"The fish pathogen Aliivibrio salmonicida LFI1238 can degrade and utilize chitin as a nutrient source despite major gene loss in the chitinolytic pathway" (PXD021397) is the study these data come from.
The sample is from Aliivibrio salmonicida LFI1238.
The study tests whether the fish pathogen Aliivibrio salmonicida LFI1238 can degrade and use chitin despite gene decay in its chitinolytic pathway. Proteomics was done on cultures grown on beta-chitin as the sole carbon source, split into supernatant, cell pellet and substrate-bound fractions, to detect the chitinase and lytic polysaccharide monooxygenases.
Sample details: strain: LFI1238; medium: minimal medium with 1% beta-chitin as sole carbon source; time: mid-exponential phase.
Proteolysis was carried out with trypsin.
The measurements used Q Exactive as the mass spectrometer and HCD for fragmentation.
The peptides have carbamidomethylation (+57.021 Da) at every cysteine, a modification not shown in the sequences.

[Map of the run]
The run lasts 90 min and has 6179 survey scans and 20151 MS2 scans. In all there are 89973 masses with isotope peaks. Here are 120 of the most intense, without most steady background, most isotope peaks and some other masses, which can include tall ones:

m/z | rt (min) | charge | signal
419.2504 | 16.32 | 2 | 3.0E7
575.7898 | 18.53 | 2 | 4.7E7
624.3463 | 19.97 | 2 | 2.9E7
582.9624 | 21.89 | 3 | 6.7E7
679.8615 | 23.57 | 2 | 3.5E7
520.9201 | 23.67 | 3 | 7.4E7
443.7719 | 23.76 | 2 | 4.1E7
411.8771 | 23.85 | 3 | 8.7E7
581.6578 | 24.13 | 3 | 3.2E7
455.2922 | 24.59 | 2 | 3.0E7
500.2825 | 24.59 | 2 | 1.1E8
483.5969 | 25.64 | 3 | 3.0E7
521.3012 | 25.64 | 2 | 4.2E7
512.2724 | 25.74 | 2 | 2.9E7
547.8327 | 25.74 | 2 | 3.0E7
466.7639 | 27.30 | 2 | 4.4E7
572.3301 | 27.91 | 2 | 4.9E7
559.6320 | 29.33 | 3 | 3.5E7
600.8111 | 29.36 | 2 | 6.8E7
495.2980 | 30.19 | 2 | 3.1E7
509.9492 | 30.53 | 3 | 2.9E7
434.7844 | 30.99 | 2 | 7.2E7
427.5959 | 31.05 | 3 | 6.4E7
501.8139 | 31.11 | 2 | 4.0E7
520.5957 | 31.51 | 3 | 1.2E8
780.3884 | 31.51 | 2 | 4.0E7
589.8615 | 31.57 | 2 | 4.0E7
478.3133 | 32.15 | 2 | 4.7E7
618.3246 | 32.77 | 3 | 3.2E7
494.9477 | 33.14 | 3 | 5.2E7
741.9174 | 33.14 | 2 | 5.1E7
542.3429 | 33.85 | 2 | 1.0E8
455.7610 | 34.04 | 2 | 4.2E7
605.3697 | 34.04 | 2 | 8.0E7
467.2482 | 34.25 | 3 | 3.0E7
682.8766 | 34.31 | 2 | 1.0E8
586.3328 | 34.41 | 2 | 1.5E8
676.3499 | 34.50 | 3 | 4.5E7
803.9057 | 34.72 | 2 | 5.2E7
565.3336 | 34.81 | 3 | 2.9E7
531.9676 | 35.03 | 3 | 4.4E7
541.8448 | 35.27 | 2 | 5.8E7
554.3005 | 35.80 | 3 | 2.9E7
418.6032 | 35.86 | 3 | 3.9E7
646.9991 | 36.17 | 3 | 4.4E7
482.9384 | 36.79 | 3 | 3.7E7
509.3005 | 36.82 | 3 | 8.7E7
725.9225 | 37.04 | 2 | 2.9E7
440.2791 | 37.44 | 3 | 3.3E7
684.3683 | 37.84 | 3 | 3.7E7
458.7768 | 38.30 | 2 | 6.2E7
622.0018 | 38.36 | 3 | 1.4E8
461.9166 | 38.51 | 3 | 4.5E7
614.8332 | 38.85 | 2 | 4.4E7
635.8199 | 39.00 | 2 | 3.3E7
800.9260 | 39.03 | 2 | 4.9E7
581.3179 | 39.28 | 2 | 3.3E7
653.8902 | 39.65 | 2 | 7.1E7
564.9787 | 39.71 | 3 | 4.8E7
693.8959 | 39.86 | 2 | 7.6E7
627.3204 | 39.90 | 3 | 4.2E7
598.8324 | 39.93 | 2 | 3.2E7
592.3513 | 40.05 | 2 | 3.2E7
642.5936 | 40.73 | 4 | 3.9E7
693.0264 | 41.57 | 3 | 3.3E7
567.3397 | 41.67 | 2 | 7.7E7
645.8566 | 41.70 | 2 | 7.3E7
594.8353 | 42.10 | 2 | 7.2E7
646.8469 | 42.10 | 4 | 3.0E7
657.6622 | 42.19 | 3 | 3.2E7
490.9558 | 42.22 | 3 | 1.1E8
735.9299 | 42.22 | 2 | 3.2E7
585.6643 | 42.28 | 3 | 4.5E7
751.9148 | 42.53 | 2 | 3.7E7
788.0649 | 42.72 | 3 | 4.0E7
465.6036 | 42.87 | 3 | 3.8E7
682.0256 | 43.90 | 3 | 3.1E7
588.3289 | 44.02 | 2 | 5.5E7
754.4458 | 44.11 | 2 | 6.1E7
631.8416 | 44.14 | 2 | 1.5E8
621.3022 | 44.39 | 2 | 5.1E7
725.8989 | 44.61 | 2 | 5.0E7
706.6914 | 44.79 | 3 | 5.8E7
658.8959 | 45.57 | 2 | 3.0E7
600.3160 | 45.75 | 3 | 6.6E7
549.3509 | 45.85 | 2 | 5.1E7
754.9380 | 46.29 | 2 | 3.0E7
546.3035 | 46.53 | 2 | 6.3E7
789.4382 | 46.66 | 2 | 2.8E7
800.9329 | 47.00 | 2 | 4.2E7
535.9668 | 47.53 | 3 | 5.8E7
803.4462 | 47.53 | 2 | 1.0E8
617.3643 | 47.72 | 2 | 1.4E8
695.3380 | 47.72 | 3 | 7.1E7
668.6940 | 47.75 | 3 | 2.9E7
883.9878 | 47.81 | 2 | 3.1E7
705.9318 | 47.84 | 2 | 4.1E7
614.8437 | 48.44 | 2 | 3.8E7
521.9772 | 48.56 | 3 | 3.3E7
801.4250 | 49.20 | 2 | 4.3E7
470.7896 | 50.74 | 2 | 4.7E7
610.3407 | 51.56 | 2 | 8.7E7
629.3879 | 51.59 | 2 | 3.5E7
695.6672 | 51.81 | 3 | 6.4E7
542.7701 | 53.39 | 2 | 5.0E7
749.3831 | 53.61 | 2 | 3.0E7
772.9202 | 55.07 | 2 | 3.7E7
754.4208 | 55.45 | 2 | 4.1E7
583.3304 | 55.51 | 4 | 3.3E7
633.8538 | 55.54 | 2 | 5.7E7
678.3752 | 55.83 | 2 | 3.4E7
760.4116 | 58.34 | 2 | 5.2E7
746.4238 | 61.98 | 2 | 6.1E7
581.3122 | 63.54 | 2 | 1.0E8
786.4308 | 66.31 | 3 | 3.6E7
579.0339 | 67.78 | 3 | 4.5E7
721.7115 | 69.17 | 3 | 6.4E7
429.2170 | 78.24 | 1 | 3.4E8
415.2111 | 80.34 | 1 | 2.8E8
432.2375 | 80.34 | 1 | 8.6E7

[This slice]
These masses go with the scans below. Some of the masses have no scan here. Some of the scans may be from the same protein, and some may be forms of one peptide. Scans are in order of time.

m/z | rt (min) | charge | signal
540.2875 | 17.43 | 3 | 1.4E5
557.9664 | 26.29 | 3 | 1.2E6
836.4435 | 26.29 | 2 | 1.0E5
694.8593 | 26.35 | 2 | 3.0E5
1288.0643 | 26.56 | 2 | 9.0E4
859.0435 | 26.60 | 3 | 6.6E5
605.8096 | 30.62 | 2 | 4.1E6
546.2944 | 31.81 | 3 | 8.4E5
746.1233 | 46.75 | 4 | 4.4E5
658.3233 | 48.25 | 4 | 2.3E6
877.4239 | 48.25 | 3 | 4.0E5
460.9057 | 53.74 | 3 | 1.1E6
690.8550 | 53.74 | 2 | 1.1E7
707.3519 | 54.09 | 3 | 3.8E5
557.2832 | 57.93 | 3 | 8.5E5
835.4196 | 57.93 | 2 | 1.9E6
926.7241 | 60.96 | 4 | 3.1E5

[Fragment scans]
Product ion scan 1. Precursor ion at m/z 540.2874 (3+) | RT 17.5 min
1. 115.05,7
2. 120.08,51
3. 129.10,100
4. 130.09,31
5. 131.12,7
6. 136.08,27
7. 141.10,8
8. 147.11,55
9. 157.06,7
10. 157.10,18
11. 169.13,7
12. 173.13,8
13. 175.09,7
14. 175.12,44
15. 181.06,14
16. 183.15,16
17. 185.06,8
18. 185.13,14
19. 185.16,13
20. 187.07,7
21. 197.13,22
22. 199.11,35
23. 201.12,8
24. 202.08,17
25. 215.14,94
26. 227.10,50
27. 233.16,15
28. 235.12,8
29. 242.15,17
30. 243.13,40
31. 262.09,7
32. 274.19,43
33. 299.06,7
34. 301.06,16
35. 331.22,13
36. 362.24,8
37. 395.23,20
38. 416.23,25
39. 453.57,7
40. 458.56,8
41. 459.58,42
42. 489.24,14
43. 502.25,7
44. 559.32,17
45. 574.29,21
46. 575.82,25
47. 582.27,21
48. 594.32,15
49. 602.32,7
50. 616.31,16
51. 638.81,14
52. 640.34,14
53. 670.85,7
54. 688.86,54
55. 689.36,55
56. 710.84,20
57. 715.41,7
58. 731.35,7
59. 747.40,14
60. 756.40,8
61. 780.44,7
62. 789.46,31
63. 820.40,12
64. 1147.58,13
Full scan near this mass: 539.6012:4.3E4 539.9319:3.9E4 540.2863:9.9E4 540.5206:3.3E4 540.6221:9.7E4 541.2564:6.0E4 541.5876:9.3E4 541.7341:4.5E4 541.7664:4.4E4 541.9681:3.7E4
Ranked matches: {"LEPEIQEFRDSKK": "99%"}
From: Heme uptake and utilization protein HuvZ (huvZ, B6EN22)
Fragment ions: 120.08 = imm F, 129.10 = y1-H2O, 130.09 = y1-NH3, 147.11 = y1, 215.14 = a2, 243.13 = b2, 362.24 = y3, 459.58 = y11+++, 575.82 = y9++, 640.34 = y10++, 688.86 = y11++, 689.36 = y11++ M+1, 780.44 = y6

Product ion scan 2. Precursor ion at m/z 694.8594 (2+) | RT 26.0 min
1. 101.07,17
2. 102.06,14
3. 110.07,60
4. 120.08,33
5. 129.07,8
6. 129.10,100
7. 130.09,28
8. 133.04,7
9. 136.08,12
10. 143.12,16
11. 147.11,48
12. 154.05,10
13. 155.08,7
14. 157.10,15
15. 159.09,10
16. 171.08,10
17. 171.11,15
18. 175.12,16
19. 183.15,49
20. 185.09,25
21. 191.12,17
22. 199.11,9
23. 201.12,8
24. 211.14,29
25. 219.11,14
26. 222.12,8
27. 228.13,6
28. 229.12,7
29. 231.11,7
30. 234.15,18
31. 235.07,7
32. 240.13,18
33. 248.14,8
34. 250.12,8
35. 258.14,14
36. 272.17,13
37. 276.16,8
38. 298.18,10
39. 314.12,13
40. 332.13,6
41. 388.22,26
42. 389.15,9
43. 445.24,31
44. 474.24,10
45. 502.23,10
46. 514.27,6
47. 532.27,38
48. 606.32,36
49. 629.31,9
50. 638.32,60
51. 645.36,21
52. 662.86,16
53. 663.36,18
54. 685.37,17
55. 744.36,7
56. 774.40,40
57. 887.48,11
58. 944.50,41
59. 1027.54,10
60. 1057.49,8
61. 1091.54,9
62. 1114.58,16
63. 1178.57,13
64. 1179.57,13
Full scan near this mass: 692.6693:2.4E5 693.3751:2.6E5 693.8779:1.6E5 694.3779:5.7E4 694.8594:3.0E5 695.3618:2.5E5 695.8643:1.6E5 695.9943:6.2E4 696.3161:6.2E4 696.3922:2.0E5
Ranked matches: {"LPSM(ox)GIELSGPGSK": "99%"}
From: Stringent starvation protein A (sspA, B6ELJ0)
Fragment ions: 102.06 = imm E, 129.10 = y1-H2O, 130.09 = y1-NH3, 143.12 = int GI-CO, 147.11 = y1, 155.08 = int GP, 157.10 = int PS-CO, 171.11 = int GI, 183.15 = a2, 185.09 = int PS, 201.12 = int LS, 211.14 = b2, 234.15 = y2, 235.07 = int SM(ox), 240.13 = int LSG-H2O, 258.14 = int LSG, 298.18 = b3, 314.12 = int PSM(ox)-H2O, 332.13 = int PSM(ox), 388.22 = y4, 389.15 = int PSM(ox)G, 445.24 = y5, 474.24 = a5, 502.23 = b5, 532.27 = y6, 606.32 = y13-CH4SO++, 629.31 = y13-H2O++, 638.32 = y13++, 645.36 = y7, 662.86 = p-CH4SO++, 663.36 = p-CH4SO++ M+1, 744.36 = b7, 774.40 = y8, 887.48 = y9, 944.50 = y10, 1027.54 = y11-CH4SO, 1091.54 = y11, 1114.58 = y12-CH4SO, 1178.57 = y12, 1179.57 = y12 M+1

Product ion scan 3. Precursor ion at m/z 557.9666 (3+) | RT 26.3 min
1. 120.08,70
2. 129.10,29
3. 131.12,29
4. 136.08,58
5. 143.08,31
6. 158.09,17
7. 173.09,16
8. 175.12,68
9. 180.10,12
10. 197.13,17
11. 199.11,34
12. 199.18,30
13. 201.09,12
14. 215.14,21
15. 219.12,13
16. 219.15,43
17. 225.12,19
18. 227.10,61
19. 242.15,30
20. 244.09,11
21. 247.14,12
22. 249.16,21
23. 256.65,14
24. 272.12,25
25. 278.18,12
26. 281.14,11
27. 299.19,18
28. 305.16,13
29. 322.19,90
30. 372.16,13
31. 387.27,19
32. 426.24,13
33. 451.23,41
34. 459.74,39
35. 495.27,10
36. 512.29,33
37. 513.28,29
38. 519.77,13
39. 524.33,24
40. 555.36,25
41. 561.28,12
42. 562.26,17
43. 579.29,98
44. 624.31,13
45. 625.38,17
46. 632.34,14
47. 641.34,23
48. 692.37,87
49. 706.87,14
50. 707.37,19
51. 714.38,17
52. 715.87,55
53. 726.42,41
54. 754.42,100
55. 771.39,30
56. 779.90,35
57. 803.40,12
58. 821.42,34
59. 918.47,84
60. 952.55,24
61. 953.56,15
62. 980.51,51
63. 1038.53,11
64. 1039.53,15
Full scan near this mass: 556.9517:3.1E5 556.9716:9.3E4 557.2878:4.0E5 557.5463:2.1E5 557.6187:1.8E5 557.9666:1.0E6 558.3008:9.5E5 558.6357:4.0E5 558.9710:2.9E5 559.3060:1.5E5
Ranked matches: {"LQNRLEPEIQEFR": "99%"}
From: Heme uptake and utilization protein HuvZ (huvZ, B6EN22)
Fragment ions: 120.08 = imm F, 158.09 = y1-NH3, 175.12 = y1, 199.11 = int EP-CO, 225.12 = b2-NH3, 227.10 = int EP, 242.15 = b2, 256.65 = b4++, 281.14 = y4-H2O++, 305.16 = y2-NH3, 322.19 = y2, 426.24 = b7++, 451.23 = y3, 459.74 = y7++, 495.27 = b4-NH3, 512.29 = b4, 513.28 = int NRLE, 561.28 = y4-H2O, 562.26 = y4-NH3, 579.29 = y4, 625.38 = b5, 692.37 = y5, 706.87 = y11-H2O++, 707.37 = y11-NH3++, 715.87 = y11++, 726.42 = a6, 754.42 = b6, 771.39 = y12-NH3++, 779.90 = y12++, 803.40 = y6-H2O, 821.42 = y6, 918.47 = y7, 980.51 = b8

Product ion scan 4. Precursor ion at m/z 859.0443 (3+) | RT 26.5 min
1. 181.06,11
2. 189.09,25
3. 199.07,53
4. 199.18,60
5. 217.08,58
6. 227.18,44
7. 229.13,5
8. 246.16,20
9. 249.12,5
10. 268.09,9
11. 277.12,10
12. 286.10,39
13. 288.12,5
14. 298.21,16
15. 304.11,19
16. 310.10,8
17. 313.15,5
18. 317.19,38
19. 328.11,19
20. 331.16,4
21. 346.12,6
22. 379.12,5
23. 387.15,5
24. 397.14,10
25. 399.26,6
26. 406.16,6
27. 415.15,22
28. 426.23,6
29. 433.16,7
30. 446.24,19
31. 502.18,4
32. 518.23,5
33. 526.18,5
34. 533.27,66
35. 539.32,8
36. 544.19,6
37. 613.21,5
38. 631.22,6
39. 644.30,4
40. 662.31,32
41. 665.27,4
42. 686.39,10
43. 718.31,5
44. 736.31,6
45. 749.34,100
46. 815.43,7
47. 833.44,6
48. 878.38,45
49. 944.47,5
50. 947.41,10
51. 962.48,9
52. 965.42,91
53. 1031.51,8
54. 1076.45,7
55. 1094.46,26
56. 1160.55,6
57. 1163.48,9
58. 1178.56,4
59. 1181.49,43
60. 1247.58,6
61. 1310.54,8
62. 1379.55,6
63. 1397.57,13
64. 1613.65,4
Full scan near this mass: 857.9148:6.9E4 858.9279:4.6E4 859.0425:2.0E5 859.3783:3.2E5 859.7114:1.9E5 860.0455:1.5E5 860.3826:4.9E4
Ranked matches: {"IIATGTFEESESESESESESEAAR": "99%"}
From: Stringent starvation protein A (sspA, B6ELJ0)
Fragment ions: 189.09 = int ES-CO, 199.07 = int ES-H2O, 199.18 = a2, 217.08 = int ES, 227.18 = b2, 229.13 = y2-NH3, 246.16 = y2, 249.12 = int TF, 277.12 = int FE, 286.10 = int SES-H2O, 288.12 = int SEA, 298.21 = b3, 304.11 = int SES, 317.19 = y3, 328.11 = int EES-H2O, 331.16 = int ATGT, 346.12 = int EES, 399.26 = b4, 406.16 = int FEE, 433.16 = int ESES, 446.24 = y4, 533.27 = y5, 539.32 = b6-H2O, 644.30 = y6-H2O, 662.31 = y6, 686.39 = b7-H2O, 749.34 = y7, 815.43 = b8-H2O, 833.44 = b8, 878.38 = y8, 944.47 = b9-H2O, 947.41 = y9-H2O, 962.48 = b9, 965.42 = y9, 1031.51 = b10-H2O, 1076.45 = y10-H2O, 1094.46 = y10, 1160.55 = b11-H2O, 1163.48 = y11-H2O, 1178.56 = b11, 1181.49 = y11, 1247.58 = b12-H2O, 1310.54 = y12, 1379.55 = y13-H2O, 1397.57 = y13, 1613.65 = y15

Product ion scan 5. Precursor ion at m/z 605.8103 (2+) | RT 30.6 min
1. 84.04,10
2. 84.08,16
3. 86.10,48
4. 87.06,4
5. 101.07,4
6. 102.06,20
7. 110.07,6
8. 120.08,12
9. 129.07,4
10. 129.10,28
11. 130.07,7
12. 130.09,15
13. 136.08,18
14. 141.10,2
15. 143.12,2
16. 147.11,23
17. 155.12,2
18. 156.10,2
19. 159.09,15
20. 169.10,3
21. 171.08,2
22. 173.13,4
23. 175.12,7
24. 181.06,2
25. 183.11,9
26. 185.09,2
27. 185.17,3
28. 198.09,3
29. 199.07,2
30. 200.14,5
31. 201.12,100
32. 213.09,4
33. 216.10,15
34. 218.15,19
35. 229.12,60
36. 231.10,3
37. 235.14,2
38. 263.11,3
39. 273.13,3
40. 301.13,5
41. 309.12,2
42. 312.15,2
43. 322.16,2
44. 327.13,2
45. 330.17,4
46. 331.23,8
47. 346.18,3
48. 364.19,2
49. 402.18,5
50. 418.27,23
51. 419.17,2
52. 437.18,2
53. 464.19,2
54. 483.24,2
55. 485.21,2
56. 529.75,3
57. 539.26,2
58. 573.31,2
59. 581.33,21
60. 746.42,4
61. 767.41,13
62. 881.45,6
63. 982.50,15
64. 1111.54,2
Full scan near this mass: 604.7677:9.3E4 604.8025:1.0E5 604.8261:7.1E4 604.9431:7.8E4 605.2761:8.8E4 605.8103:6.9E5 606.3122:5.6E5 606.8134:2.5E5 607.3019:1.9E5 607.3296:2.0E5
Ranked matches: {"VETNWYSLAK": "99%"}
From: Stringent starvation protein A (sspA, B6ELJ0)
Fragment ions: 84.04 = imm E-H2O, 84.08 = imm K-NH3, 86.10 = imm L/I, 87.06 = imm N, 102.06 = imm E, 129.10 = y1-H2O, 130.09 = y1-NH3, 136.08 = imm Y, 147.11 = y1, 159.09 = imm W, 198.09 = int TN-H2O, 200.14 = y2-H2O, 201.12 = a2, 213.09 = int ET-H2O, 216.10 = int TN, 218.15 = y2, 229.12 = b2, 231.10 = int ET, 273.13 = int NW-CO, 301.13 = int NW, 312.15 = b3-H2O, 330.17 = b3, 331.23 = y3, 346.18 = int YSL-H2O, 364.19 = int YSL, 402.18 = int TNW, 418.27 = y4, 419.17 = int WYS-H2O, 437.18 = int WYS, 464.19 = int NWY, 483.24 = y8-NH3++, 581.33 = y5, 767.41 = y6, 881.45 = y7, 982.50 = y8, 1111.54 = y9

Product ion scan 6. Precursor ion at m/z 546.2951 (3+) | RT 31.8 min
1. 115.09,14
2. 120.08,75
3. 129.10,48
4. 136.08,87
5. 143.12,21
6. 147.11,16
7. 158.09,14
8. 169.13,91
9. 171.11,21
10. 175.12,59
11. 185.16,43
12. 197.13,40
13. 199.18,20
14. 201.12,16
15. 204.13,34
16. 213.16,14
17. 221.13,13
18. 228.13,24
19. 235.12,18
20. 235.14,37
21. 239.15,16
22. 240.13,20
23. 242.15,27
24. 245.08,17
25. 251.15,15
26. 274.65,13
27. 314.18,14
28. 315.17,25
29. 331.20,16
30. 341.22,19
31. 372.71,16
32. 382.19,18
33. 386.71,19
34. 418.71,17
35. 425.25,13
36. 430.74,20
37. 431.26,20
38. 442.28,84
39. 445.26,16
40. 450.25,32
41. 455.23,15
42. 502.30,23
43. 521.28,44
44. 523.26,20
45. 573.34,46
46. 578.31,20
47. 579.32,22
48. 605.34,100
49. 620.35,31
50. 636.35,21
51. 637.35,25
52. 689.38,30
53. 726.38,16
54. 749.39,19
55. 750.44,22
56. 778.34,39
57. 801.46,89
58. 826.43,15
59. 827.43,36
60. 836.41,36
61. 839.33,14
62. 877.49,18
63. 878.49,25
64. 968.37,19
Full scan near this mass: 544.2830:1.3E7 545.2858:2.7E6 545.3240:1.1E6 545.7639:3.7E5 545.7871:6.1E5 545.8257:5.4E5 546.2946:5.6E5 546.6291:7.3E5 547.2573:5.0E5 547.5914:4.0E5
Ranked matches: {"FPHPPLM(ox)PVYPVAR": "90%"}
From: Stringent starvation protein A (sspA, B6ELJ0)
Fragment ions: 120.08 = imm F, 136.08 = imm Y, 158.09 = y1-NH3, 175.12 = y1, 382.19 = b3, 418.71 = b7++, 425.25 = y4-NH3, 442.28 = y4, 445.26 = int HPPL, 455.23 = int PPLM(ox), 605.34 = y5, 689.38 = b6, 801.46 = y7, 836.41 = b7

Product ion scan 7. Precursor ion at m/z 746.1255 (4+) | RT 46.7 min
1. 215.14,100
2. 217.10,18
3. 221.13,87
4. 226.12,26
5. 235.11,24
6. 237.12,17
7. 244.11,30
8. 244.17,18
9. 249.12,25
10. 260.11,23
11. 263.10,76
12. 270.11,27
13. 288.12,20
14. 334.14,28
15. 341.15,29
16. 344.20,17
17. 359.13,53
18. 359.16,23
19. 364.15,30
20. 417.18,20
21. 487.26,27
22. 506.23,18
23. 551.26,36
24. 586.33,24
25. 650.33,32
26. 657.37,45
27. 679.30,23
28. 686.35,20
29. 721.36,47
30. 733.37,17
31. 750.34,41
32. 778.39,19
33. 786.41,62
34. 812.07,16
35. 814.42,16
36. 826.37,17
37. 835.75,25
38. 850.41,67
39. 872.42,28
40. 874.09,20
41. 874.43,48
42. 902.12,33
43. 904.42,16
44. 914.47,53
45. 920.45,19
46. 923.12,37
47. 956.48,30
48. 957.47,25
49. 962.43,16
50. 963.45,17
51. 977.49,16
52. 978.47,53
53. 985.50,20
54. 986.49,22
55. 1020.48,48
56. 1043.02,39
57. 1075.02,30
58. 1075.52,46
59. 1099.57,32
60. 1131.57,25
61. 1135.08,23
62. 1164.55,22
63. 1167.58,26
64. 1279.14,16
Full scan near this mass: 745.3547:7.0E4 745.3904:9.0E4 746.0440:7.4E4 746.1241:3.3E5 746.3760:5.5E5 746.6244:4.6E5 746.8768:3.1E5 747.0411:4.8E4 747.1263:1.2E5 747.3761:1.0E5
Ranked matches: {"LTFDATAILIDRDEDKWQEAVTQM(ox)R": "99%"}
From: Heme uptake and utilization protein HuvZ (huvZ, B6EN22)
Fragment ions: 215.14 = b2, 217.10 = y3-NH3++, 270.11 = int DAT-H2O, 288.12 = int DAT, 334.14 = int FDA, 344.20 = b3-H2O, 359.16 = int DATA, 364.15 = int TFD, 487.26 = y4-CH4SO, 551.26 = y4, 586.33 = y5-CH4SO, 650.33 = y5, 657.37 = y6-CH4SO, 721.36 = y6, 778.39 = y19+++, 786.41 = y7-CH4SO, 812.07 = y20+++, 826.37 = y13++, 835.75 = y21+++, 850.41 = y7, 874.09 = y22+++, 874.43 = y22+++ M+1, 904.42 = y14++, 914.47 = y8-CH4SO, 923.12 = y23+++, 978.47 = y8, 1043.02 = y17-CH4SO++, 1075.02 = y17++, 1075.52 = y17++ M+1, 1099.57 = y18-CH4SO++, 1131.57 = y18++, 1164.55 = y9

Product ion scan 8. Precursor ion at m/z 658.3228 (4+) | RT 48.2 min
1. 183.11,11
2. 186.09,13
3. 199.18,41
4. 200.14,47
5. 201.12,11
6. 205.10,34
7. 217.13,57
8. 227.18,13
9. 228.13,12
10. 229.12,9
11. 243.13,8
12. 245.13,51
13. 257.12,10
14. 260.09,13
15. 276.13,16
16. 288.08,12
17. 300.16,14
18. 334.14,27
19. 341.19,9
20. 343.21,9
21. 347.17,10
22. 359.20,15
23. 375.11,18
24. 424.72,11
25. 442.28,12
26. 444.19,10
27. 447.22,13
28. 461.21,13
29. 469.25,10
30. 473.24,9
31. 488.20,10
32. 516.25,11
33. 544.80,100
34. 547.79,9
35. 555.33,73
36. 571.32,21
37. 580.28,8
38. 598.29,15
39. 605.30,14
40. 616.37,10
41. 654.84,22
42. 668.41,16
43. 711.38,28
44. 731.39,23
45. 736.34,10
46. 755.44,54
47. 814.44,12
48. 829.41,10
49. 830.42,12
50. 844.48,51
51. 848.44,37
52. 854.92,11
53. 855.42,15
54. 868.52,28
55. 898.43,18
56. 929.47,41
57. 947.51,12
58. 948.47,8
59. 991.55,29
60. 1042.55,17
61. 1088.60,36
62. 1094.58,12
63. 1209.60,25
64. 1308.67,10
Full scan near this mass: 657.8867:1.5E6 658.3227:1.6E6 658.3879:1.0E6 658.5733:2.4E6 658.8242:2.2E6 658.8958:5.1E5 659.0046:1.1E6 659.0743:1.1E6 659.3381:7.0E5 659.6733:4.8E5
Ranked matches: {"GFGQAFQVSGDDLVDFVHLEQGHK": "99%"}
From: Heme uptake and utilization protein HuvZ (huvZ, B6EN22)
Fragment ions: 205.10 = b2, 257.12 = int GQA, 260.09 = int SGD, 288.08 = int GDD, 341.19 = y3, 347.17 = int QAF, 375.11 = int SGDD, 424.72 = y7++, 444.19 = b5-NH3, 461.21 = b5, 469.25 = y4, 547.79 = y9++, 580.28 = y5-H2O, 598.29 = y5, 605.30 = y10++, 654.84 = y11++, 711.38 = y6, 736.34 = b7, 830.42 = y7-H2O, 848.44 = y7, 854.92 = y15++, 855.42 = y15++ M+1, 898.43 = y16++, 947.51 = y8, 1094.58 = y9, 1209.60 = y10, 1308.67 = y11

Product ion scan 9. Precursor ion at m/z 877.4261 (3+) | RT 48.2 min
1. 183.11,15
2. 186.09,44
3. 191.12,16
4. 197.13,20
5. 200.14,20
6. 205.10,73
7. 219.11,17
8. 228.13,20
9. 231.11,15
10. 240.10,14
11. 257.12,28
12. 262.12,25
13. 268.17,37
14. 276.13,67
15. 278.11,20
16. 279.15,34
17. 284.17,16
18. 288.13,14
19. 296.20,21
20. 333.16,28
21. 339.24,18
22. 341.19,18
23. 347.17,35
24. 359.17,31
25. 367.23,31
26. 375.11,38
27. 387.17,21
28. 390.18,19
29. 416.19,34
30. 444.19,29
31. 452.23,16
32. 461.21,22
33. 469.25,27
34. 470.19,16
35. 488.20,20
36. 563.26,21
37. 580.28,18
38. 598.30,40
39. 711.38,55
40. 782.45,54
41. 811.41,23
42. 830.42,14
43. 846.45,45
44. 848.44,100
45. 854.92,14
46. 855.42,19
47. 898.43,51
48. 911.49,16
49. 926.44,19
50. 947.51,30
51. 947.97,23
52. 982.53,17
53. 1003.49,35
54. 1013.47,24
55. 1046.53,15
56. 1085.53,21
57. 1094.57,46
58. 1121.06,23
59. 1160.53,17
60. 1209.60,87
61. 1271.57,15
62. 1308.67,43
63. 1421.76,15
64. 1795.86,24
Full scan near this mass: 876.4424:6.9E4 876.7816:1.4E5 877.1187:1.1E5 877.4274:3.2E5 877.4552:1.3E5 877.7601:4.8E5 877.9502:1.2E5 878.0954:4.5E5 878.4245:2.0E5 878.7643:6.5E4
Same neutral mass as scan 8, at another charge and at about the same time. The peaks in common include that scan's y6, y7, y8, y9, y10, y11, y15++ and y16++.
Ranked matches: {"GFGQAFQVSGDDLVDFVHLEQGHK": "99%"}
From: Heme uptake and utilization protein HuvZ (huvZ, B6EN22)
Fragment ions: 186.09 = int GQ, 191.12 = int AF-CO, 200.14 = int QV-CO, 205.10 = b2, 219.11 = int AF, 228.13 = int QV, 257.12 = int GQA, 262.12 = b3, 276.13 = int FQ, 284.17 = y2, 333.16 = int FGQ, 341.19 = y3, 347.17 = int QAF, 375.11 = int SGDD, 390.18 = b4, 444.19 = b5-NH3, 452.23 = y4-NH3, 461.21 = b5, 469.25 = y4, 580.28 = y5-H2O, 598.30 = y5, 711.38 = y6, 830.42 = y7-H2O, 848.44 = y7, 854.92 = y15++, 855.42 = y15++ M+1, 898.43 = y16++, 947.51 = y8, 947.97 = y17++, 1003.49 = y18-NH3++, 1085.53 = y19++, 1094.57 = y9, 1121.06 = y20++, 1209.60 = y10, 1308.67 = y11, 1421.76 = y12, 1795.86 = y16

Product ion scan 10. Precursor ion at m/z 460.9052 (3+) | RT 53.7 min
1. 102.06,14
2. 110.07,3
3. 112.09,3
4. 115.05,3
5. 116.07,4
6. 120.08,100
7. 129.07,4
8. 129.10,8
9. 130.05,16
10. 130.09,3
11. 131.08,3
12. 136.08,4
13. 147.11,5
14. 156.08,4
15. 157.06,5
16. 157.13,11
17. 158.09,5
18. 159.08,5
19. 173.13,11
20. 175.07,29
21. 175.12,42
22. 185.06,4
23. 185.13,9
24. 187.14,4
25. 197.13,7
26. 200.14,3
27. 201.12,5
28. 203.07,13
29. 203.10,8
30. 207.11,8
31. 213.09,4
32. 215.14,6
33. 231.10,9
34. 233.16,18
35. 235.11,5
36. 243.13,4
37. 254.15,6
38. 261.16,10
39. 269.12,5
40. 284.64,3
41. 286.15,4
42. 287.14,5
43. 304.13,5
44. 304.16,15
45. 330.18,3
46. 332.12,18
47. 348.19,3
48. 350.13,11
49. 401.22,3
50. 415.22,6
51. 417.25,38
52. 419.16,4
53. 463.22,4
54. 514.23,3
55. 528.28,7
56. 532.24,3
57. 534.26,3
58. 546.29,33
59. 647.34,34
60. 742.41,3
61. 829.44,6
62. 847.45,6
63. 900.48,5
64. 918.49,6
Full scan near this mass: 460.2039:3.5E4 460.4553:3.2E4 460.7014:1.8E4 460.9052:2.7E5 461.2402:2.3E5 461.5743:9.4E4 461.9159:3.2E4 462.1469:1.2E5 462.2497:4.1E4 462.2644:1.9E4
Ranked matches: {"DSFLASLTEIER": "99%"}
From: Stringent starvation protein A (sspA, B6ELJ0)
Fragment ions: 102.06 = imm E, 112.09 = imm R-NH3, 120.08 = imm F, 131.08 = int AS-CO, 157.13 = int LA-CO, 158.09 = y1-NH3, 159.08 = int AS, 173.13 = int SL-CO, 175.07 = a2, 175.12 = y1, 185.06 = b2-H2O, 185.13 = int LA, 187.14 = int LT-CO, 197.13 = int LT-H2O, 201.12 = int SL, 203.07 = b2, 203.10 = int TE-CO, 207.11 = int SF-CO, 213.09 = int TE-H2O, 215.14 = int LT, 231.10 = int TE, 233.16 = int FL-CO, 235.11 = int SF, 243.13 = int EI, 261.16 = int FL, 286.15 = y2-H2O, 287.14 = y2-NH3, 304.16 = y2, 330.18 = int SFL-H2O, 332.12 = b3-H2O, 348.19 = int SFL, 350.13 = b3, 415.22 = y7-H2O++, 417.25 = y3, 463.22 = b4, 528.28 = y4-H2O, 534.26 = b5, 546.29 = y4, 647.34 = y5, 742.41 = y6-H2O, 829.44 = y7-H2O, 847.45 = y7, 900.48 = y8-H2O, 918.49 = y8

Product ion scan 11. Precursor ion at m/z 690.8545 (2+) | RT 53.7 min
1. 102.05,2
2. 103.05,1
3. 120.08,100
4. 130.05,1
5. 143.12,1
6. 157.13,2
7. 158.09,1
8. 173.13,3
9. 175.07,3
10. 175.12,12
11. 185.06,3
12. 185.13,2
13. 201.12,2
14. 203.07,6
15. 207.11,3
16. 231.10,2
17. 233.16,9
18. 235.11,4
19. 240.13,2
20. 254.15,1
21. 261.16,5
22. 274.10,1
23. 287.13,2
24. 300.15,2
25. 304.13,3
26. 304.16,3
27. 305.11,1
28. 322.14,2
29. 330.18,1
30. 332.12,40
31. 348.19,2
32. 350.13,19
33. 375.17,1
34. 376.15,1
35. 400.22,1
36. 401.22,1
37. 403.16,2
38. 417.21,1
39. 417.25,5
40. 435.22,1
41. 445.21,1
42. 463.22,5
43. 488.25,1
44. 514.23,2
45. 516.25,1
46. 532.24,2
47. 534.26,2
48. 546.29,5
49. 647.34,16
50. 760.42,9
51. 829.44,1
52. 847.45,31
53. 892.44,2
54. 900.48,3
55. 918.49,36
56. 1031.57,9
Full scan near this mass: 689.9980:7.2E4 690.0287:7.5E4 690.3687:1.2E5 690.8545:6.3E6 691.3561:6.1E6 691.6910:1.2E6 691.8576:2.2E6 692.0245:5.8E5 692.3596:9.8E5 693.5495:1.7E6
The same neutral mass as scan 10, at another charge and at about the same time. Shared peaks include that scan's b5, y1, y2, y3, y4, y5, y7 and y8.
Ranked matches: {"DSFLASLTEIER": "99%"}
From: Stringent starvation protein A (sspA, B6ELJ0)
Fragment ions: 102.05 = imm E, 120.08 = imm F, 157.13 = int LA-CO, 158.09 = y1-NH3, 173.13 = int SL-CO, 175.07 = a2, 175.12 = y1, 185.06 = b2-H2O, 185.13 = int LA, 201.12 = int SL, 203.07 = b2, 207.11 = int SF-CO, 231.10 = int TE, 233.16 = int FL-CO, 235.11 = int SF, 261.16 = int FL, 287.13 = y2-NH3, 304.16 = y2, 322.14 = a3, 330.18 = int SFL-H2O, 332.12 = b3-H2O, 348.19 = int SFL, 350.13 = b3, 400.22 = y3-NH3, 417.25 = y3, 435.22 = a4, 445.21 = b4-H2O, 463.22 = b4, 516.25 = b5-H2O, 534.26 = b5, 546.29 = y4, 647.34 = y5, 760.42 = y6, 829.44 = y7-H2O, 847.45 = y7, 900.48 = y8-H2O, 918.49 = y8, 1031.57 = y9

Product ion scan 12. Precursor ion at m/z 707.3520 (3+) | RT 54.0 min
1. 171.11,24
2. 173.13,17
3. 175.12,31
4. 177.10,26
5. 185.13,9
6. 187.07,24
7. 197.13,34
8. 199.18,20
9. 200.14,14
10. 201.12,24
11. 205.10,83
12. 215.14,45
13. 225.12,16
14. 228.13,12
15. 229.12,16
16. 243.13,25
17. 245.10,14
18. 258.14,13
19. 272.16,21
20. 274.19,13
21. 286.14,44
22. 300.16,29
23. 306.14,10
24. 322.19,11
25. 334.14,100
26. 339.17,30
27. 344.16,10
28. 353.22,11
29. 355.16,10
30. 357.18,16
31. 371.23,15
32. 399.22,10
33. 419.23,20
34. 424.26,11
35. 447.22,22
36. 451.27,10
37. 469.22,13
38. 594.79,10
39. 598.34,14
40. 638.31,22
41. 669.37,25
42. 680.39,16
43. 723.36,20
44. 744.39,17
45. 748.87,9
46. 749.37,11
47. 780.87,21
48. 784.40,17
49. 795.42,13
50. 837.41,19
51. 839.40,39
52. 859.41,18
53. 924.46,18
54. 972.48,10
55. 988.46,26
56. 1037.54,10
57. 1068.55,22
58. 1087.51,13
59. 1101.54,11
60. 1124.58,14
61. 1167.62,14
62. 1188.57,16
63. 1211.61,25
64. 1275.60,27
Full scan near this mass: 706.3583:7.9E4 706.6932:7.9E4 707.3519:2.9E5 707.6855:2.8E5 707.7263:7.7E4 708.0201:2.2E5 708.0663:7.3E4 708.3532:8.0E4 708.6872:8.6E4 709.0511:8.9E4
Ranked matches: {"FGEIIDGLSSLEDFKM(ox)FR": "99%"}
From: Heme uptake and utilization protein HuvZ (huvZ, B6EN22)
Fragment ions: 175.12 = y1, 177.10 = a2, 205.10 = b2, 258.14 = int GLS, 286.14 = int IDG, 300.16 = int GEI, 306.14 = a3, 322.19 = y2, 334.14 = b3, 399.22 = int IIDG, 419.23 = a4, 447.22 = b4, 469.22 = y3, 594.79 = y9++, 638.31 = y10++, 680.39 = y5-CH4SO, 723.36 = y12++, 744.39 = y5, 748.87 = y13-CH4SO++, 749.37 = y13-CH4SO++ M+1, 780.87 = y13++, 795.42 = y6-CH4SO, 837.41 = y14++, 859.41 = y6, 924.46 = y7-CH4SO, 988.46 = y7, 1037.54 = y8-CH4SO, 1101.54 = y8, 1124.58 = y9-CH4SO, 1188.57 = y9, 1211.61 = y10-CH4SO, 1275.60 = y10
Likely co-fragmented peptide: ELNILTVAVVTKPFSFEGR (3+, m/z 707.40): 243.13 = b2, 357.18 = b3, 839.40 = y7, 1068.55 = y9, 1167.62 = y10

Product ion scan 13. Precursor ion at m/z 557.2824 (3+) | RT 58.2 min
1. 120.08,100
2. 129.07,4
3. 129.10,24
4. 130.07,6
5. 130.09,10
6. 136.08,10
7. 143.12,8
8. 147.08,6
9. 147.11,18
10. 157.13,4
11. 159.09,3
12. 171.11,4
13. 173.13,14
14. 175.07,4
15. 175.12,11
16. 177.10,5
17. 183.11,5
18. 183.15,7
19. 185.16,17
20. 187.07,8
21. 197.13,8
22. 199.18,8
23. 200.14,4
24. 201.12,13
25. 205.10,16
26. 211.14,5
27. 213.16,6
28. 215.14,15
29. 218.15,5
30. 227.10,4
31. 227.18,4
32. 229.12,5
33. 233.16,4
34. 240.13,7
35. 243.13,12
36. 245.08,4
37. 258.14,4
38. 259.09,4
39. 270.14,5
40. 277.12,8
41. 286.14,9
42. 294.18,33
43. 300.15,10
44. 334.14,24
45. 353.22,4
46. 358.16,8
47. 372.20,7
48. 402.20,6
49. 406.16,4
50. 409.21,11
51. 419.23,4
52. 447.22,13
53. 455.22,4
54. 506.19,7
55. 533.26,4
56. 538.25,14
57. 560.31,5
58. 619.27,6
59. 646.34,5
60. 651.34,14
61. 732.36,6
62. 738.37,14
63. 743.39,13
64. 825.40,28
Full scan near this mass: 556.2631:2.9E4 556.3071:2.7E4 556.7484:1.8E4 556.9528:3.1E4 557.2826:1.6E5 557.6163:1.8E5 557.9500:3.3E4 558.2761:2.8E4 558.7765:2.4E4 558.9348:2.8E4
Compared with scan 12, the neutral mass is about 450.21 Da lighter. The peaks in common include that scan's b2, b3 and b4. Moved by the same mass: scan 12's y5 to 294.18 (y2 here), y6 to 409.21 (y3 here), y7 to 538.25 (y4 here), y8 to 651.34 (y5 here), y9 to 738.37 (y6 here).
Ranked matches: {"FGEIIDGLSSLEDFK": "99%"}
From: Heme uptake and utilization protein HuvZ (huvZ, B6EN22)
Fragment ions: 120.08 = imm F, 129.10 = y1-H2O, 130.09 = y1-NH3, 143.12 = int GL-CO, 147.08 = int SS-CO, 147.11 = y1, 171.11 = int GL, 173.13 = int LS-CO, 175.07 = int SS, 177.10 = a2, 183.11 = int LS-H2O, 187.07 = int GE, 199.18 = int II-CO, 201.12 = int LS, 205.10 = b2, 215.14 = int EI-CO, 227.18 = int II, 229.12 = int ID, 240.13 = int GLS-H2O, 243.13 = int EI, 245.08 = int ED, 258.14 = int GLS, 286.14 = int IDG, 294.18 = y2, 300.15 = int GEI, 334.14 = b3, 358.16 = int LED, 409.21 = y3, 419.23 = a4, 447.22 = b4, 538.25 = y4, 560.31 = b5, 651.34 = y5, 732.36 = b7, 738.37 = y6, 825.40 = y7

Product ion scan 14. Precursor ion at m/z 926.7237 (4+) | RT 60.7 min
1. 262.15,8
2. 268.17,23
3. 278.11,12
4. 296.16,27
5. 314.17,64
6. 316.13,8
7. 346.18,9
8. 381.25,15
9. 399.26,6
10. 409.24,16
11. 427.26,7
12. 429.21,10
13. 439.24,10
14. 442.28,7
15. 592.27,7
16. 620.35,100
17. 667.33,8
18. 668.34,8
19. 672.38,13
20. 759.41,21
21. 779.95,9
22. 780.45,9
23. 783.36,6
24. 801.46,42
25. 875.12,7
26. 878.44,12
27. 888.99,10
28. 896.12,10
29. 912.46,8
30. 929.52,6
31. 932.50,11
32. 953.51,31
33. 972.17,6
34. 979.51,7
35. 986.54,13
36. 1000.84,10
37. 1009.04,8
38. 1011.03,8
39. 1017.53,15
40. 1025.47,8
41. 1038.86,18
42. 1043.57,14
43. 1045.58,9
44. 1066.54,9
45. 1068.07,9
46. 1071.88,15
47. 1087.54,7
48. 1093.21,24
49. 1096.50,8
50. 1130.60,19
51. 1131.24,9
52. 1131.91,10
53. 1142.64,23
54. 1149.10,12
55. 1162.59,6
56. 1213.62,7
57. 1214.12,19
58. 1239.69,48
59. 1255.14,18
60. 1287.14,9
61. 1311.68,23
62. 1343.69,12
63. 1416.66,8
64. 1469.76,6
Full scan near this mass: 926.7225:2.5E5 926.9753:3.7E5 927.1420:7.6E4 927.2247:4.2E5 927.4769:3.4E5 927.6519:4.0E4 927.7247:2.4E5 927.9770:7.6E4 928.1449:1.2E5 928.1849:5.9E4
Ranked matches: {"ELALYNSNIIM(ox)EYLDERFPHPPLMPVYPVAR": "99%"}
From: Stringent starvation protein A (sspA, B6ELJ0)
Fragment ions: 268.17 = int PVA, 278.11 = int YN, 296.16 = b3-H2O, 314.17 = b3, 316.13 = int NSN, 399.26 = a4, 409.24 = b4-H2O, 427.26 = b4, 429.21 = int NSNI, 439.24 = int PPLM, 442.28 = y4, 620.35 = y11++, 801.46 = y7, 888.99 = y15++, 896.12 = y22+++, 932.50 = y8, 953.51 = y16++, 1011.03 = y17++, 1038.86 = y26+++, 1045.58 = y9, 1093.21 = y27+++, 1142.64 = y10, 1149.10 = y19++, 1213.62 = y20++, 1214.12 = y20++ M+1, 1239.69 = y11, 1255.14 = y21-CH4SO++, 1287.14 = y21++, 1311.68 = y22-CH4SO++, 1343.69 = y22++

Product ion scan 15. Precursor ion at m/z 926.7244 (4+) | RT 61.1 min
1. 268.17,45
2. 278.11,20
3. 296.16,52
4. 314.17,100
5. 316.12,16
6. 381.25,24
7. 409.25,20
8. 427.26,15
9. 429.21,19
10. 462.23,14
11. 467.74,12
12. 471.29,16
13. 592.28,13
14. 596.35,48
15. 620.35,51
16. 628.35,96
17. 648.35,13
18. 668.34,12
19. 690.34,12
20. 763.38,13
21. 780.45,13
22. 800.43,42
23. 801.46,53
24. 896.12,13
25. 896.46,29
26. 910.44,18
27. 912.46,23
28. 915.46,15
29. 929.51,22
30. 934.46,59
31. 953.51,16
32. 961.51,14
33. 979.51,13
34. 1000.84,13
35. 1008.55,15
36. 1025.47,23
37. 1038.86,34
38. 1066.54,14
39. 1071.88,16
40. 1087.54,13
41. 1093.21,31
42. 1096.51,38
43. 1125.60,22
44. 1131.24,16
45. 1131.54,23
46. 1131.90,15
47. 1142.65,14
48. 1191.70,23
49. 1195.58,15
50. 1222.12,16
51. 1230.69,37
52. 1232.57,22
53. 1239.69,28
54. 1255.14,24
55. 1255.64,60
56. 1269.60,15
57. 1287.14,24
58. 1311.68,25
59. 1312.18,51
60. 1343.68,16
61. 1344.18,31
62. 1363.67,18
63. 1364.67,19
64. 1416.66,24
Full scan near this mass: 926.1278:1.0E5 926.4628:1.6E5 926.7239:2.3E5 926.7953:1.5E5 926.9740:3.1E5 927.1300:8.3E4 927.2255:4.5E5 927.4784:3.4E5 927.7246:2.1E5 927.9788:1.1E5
Same precursor as scan 14 and at about the same time. Recurring here: that scan's y11, y11++, y16++, y21++, y22++, y22+++, y26+++ and y27+++.
Ranked matches: {"ELALYNSNIIM(ox)EYLDERFPHPPLMPVYPVAR": "90%"}
From: Stringent starvation protein A (sspA, B6ELJ0)
Fragment ions: 268.17 = int PVA, 296.16 = b3-H2O, 314.17 = b3, 316.12 = int NSN, 409.25 = b4-H2O, 427.26 = b4, 429.21 = int NSNI, 462.23 = int ALYN, 620.35 = y11++, 801.46 = y7, 896.12 = y22+++, 896.46 = y22+++ M+1, 953.51 = y16++, 1038.86 = y26+++, 1093.21 = y27+++, 1142.65 = y10, 1239.69 = y11, 1255.14 = y21-CH4SO++, 1255.64 = y21-CH4SO++ M+1, 1287.14 = y21++, 1311.68 = y22-CH4SO++, 1312.18 = y22-CH4SO++ M+1, 1343.68 = y22++, 1344.18 = y22++ M+1

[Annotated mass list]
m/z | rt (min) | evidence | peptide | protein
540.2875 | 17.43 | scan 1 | LEPEIQEFRDSKK | huvZ
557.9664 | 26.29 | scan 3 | LQNRLEPEIQEFR | huvZ
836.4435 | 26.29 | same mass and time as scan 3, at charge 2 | LQNRLEPEIQEFR | huvZ
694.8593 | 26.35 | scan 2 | LPSM(ox)GIELSGPGSK | sspA
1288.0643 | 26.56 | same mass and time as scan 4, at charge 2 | IIATGTFEESESESESESESEAAR | sspA
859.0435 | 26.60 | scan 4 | IIATGTFEESESESESESESEAAR | sspA
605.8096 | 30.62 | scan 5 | VETNWYSLAK | sspA
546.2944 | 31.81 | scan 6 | FPHPPLM(ox)PVYPVAR | sspA
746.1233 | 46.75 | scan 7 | LTFDATAILIDRDEDKWQEAVTQM(ox)R | huvZ
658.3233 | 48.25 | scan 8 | GFGQAFQVSGDDLVDFVHLEQGHK | huvZ
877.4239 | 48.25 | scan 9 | GFGQAFQVSGDDLVDFVHLEQGHK | huvZ
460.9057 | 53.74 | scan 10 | DSFLASLTEIER | sspA
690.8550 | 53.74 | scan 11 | DSFLASLTEIER | sspA
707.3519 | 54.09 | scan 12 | FGEIIDGLSSLEDFKM(ox)FR | huvZ
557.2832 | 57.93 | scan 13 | FGEIIDGLSSLEDFK | huvZ
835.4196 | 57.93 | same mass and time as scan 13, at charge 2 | FGEIIDGLSSLEDFK | huvZ
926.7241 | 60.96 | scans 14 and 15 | ELALYNSNIIM(ox)EYLDERFPHPPLMPVYPVAR | sspA

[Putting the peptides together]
- Scans 1, 3, 7, 8, 9, 12 and 13: 6 peptides of Heme uptake and utilization protein HuvZ (huvZ, B6EN22). These scans cover residues 10-26, 93-117, 120-137 and 148-171 of its 176 residues.
- Scans 2, 4, 5, 6, 10, 11, 14 and 15: 6 peptides of Stringent starvation protein A (sspA, B6ELJ0). These scans cover residues 66-96, 106-139, 178-191 and 204-215 of its 221 residues.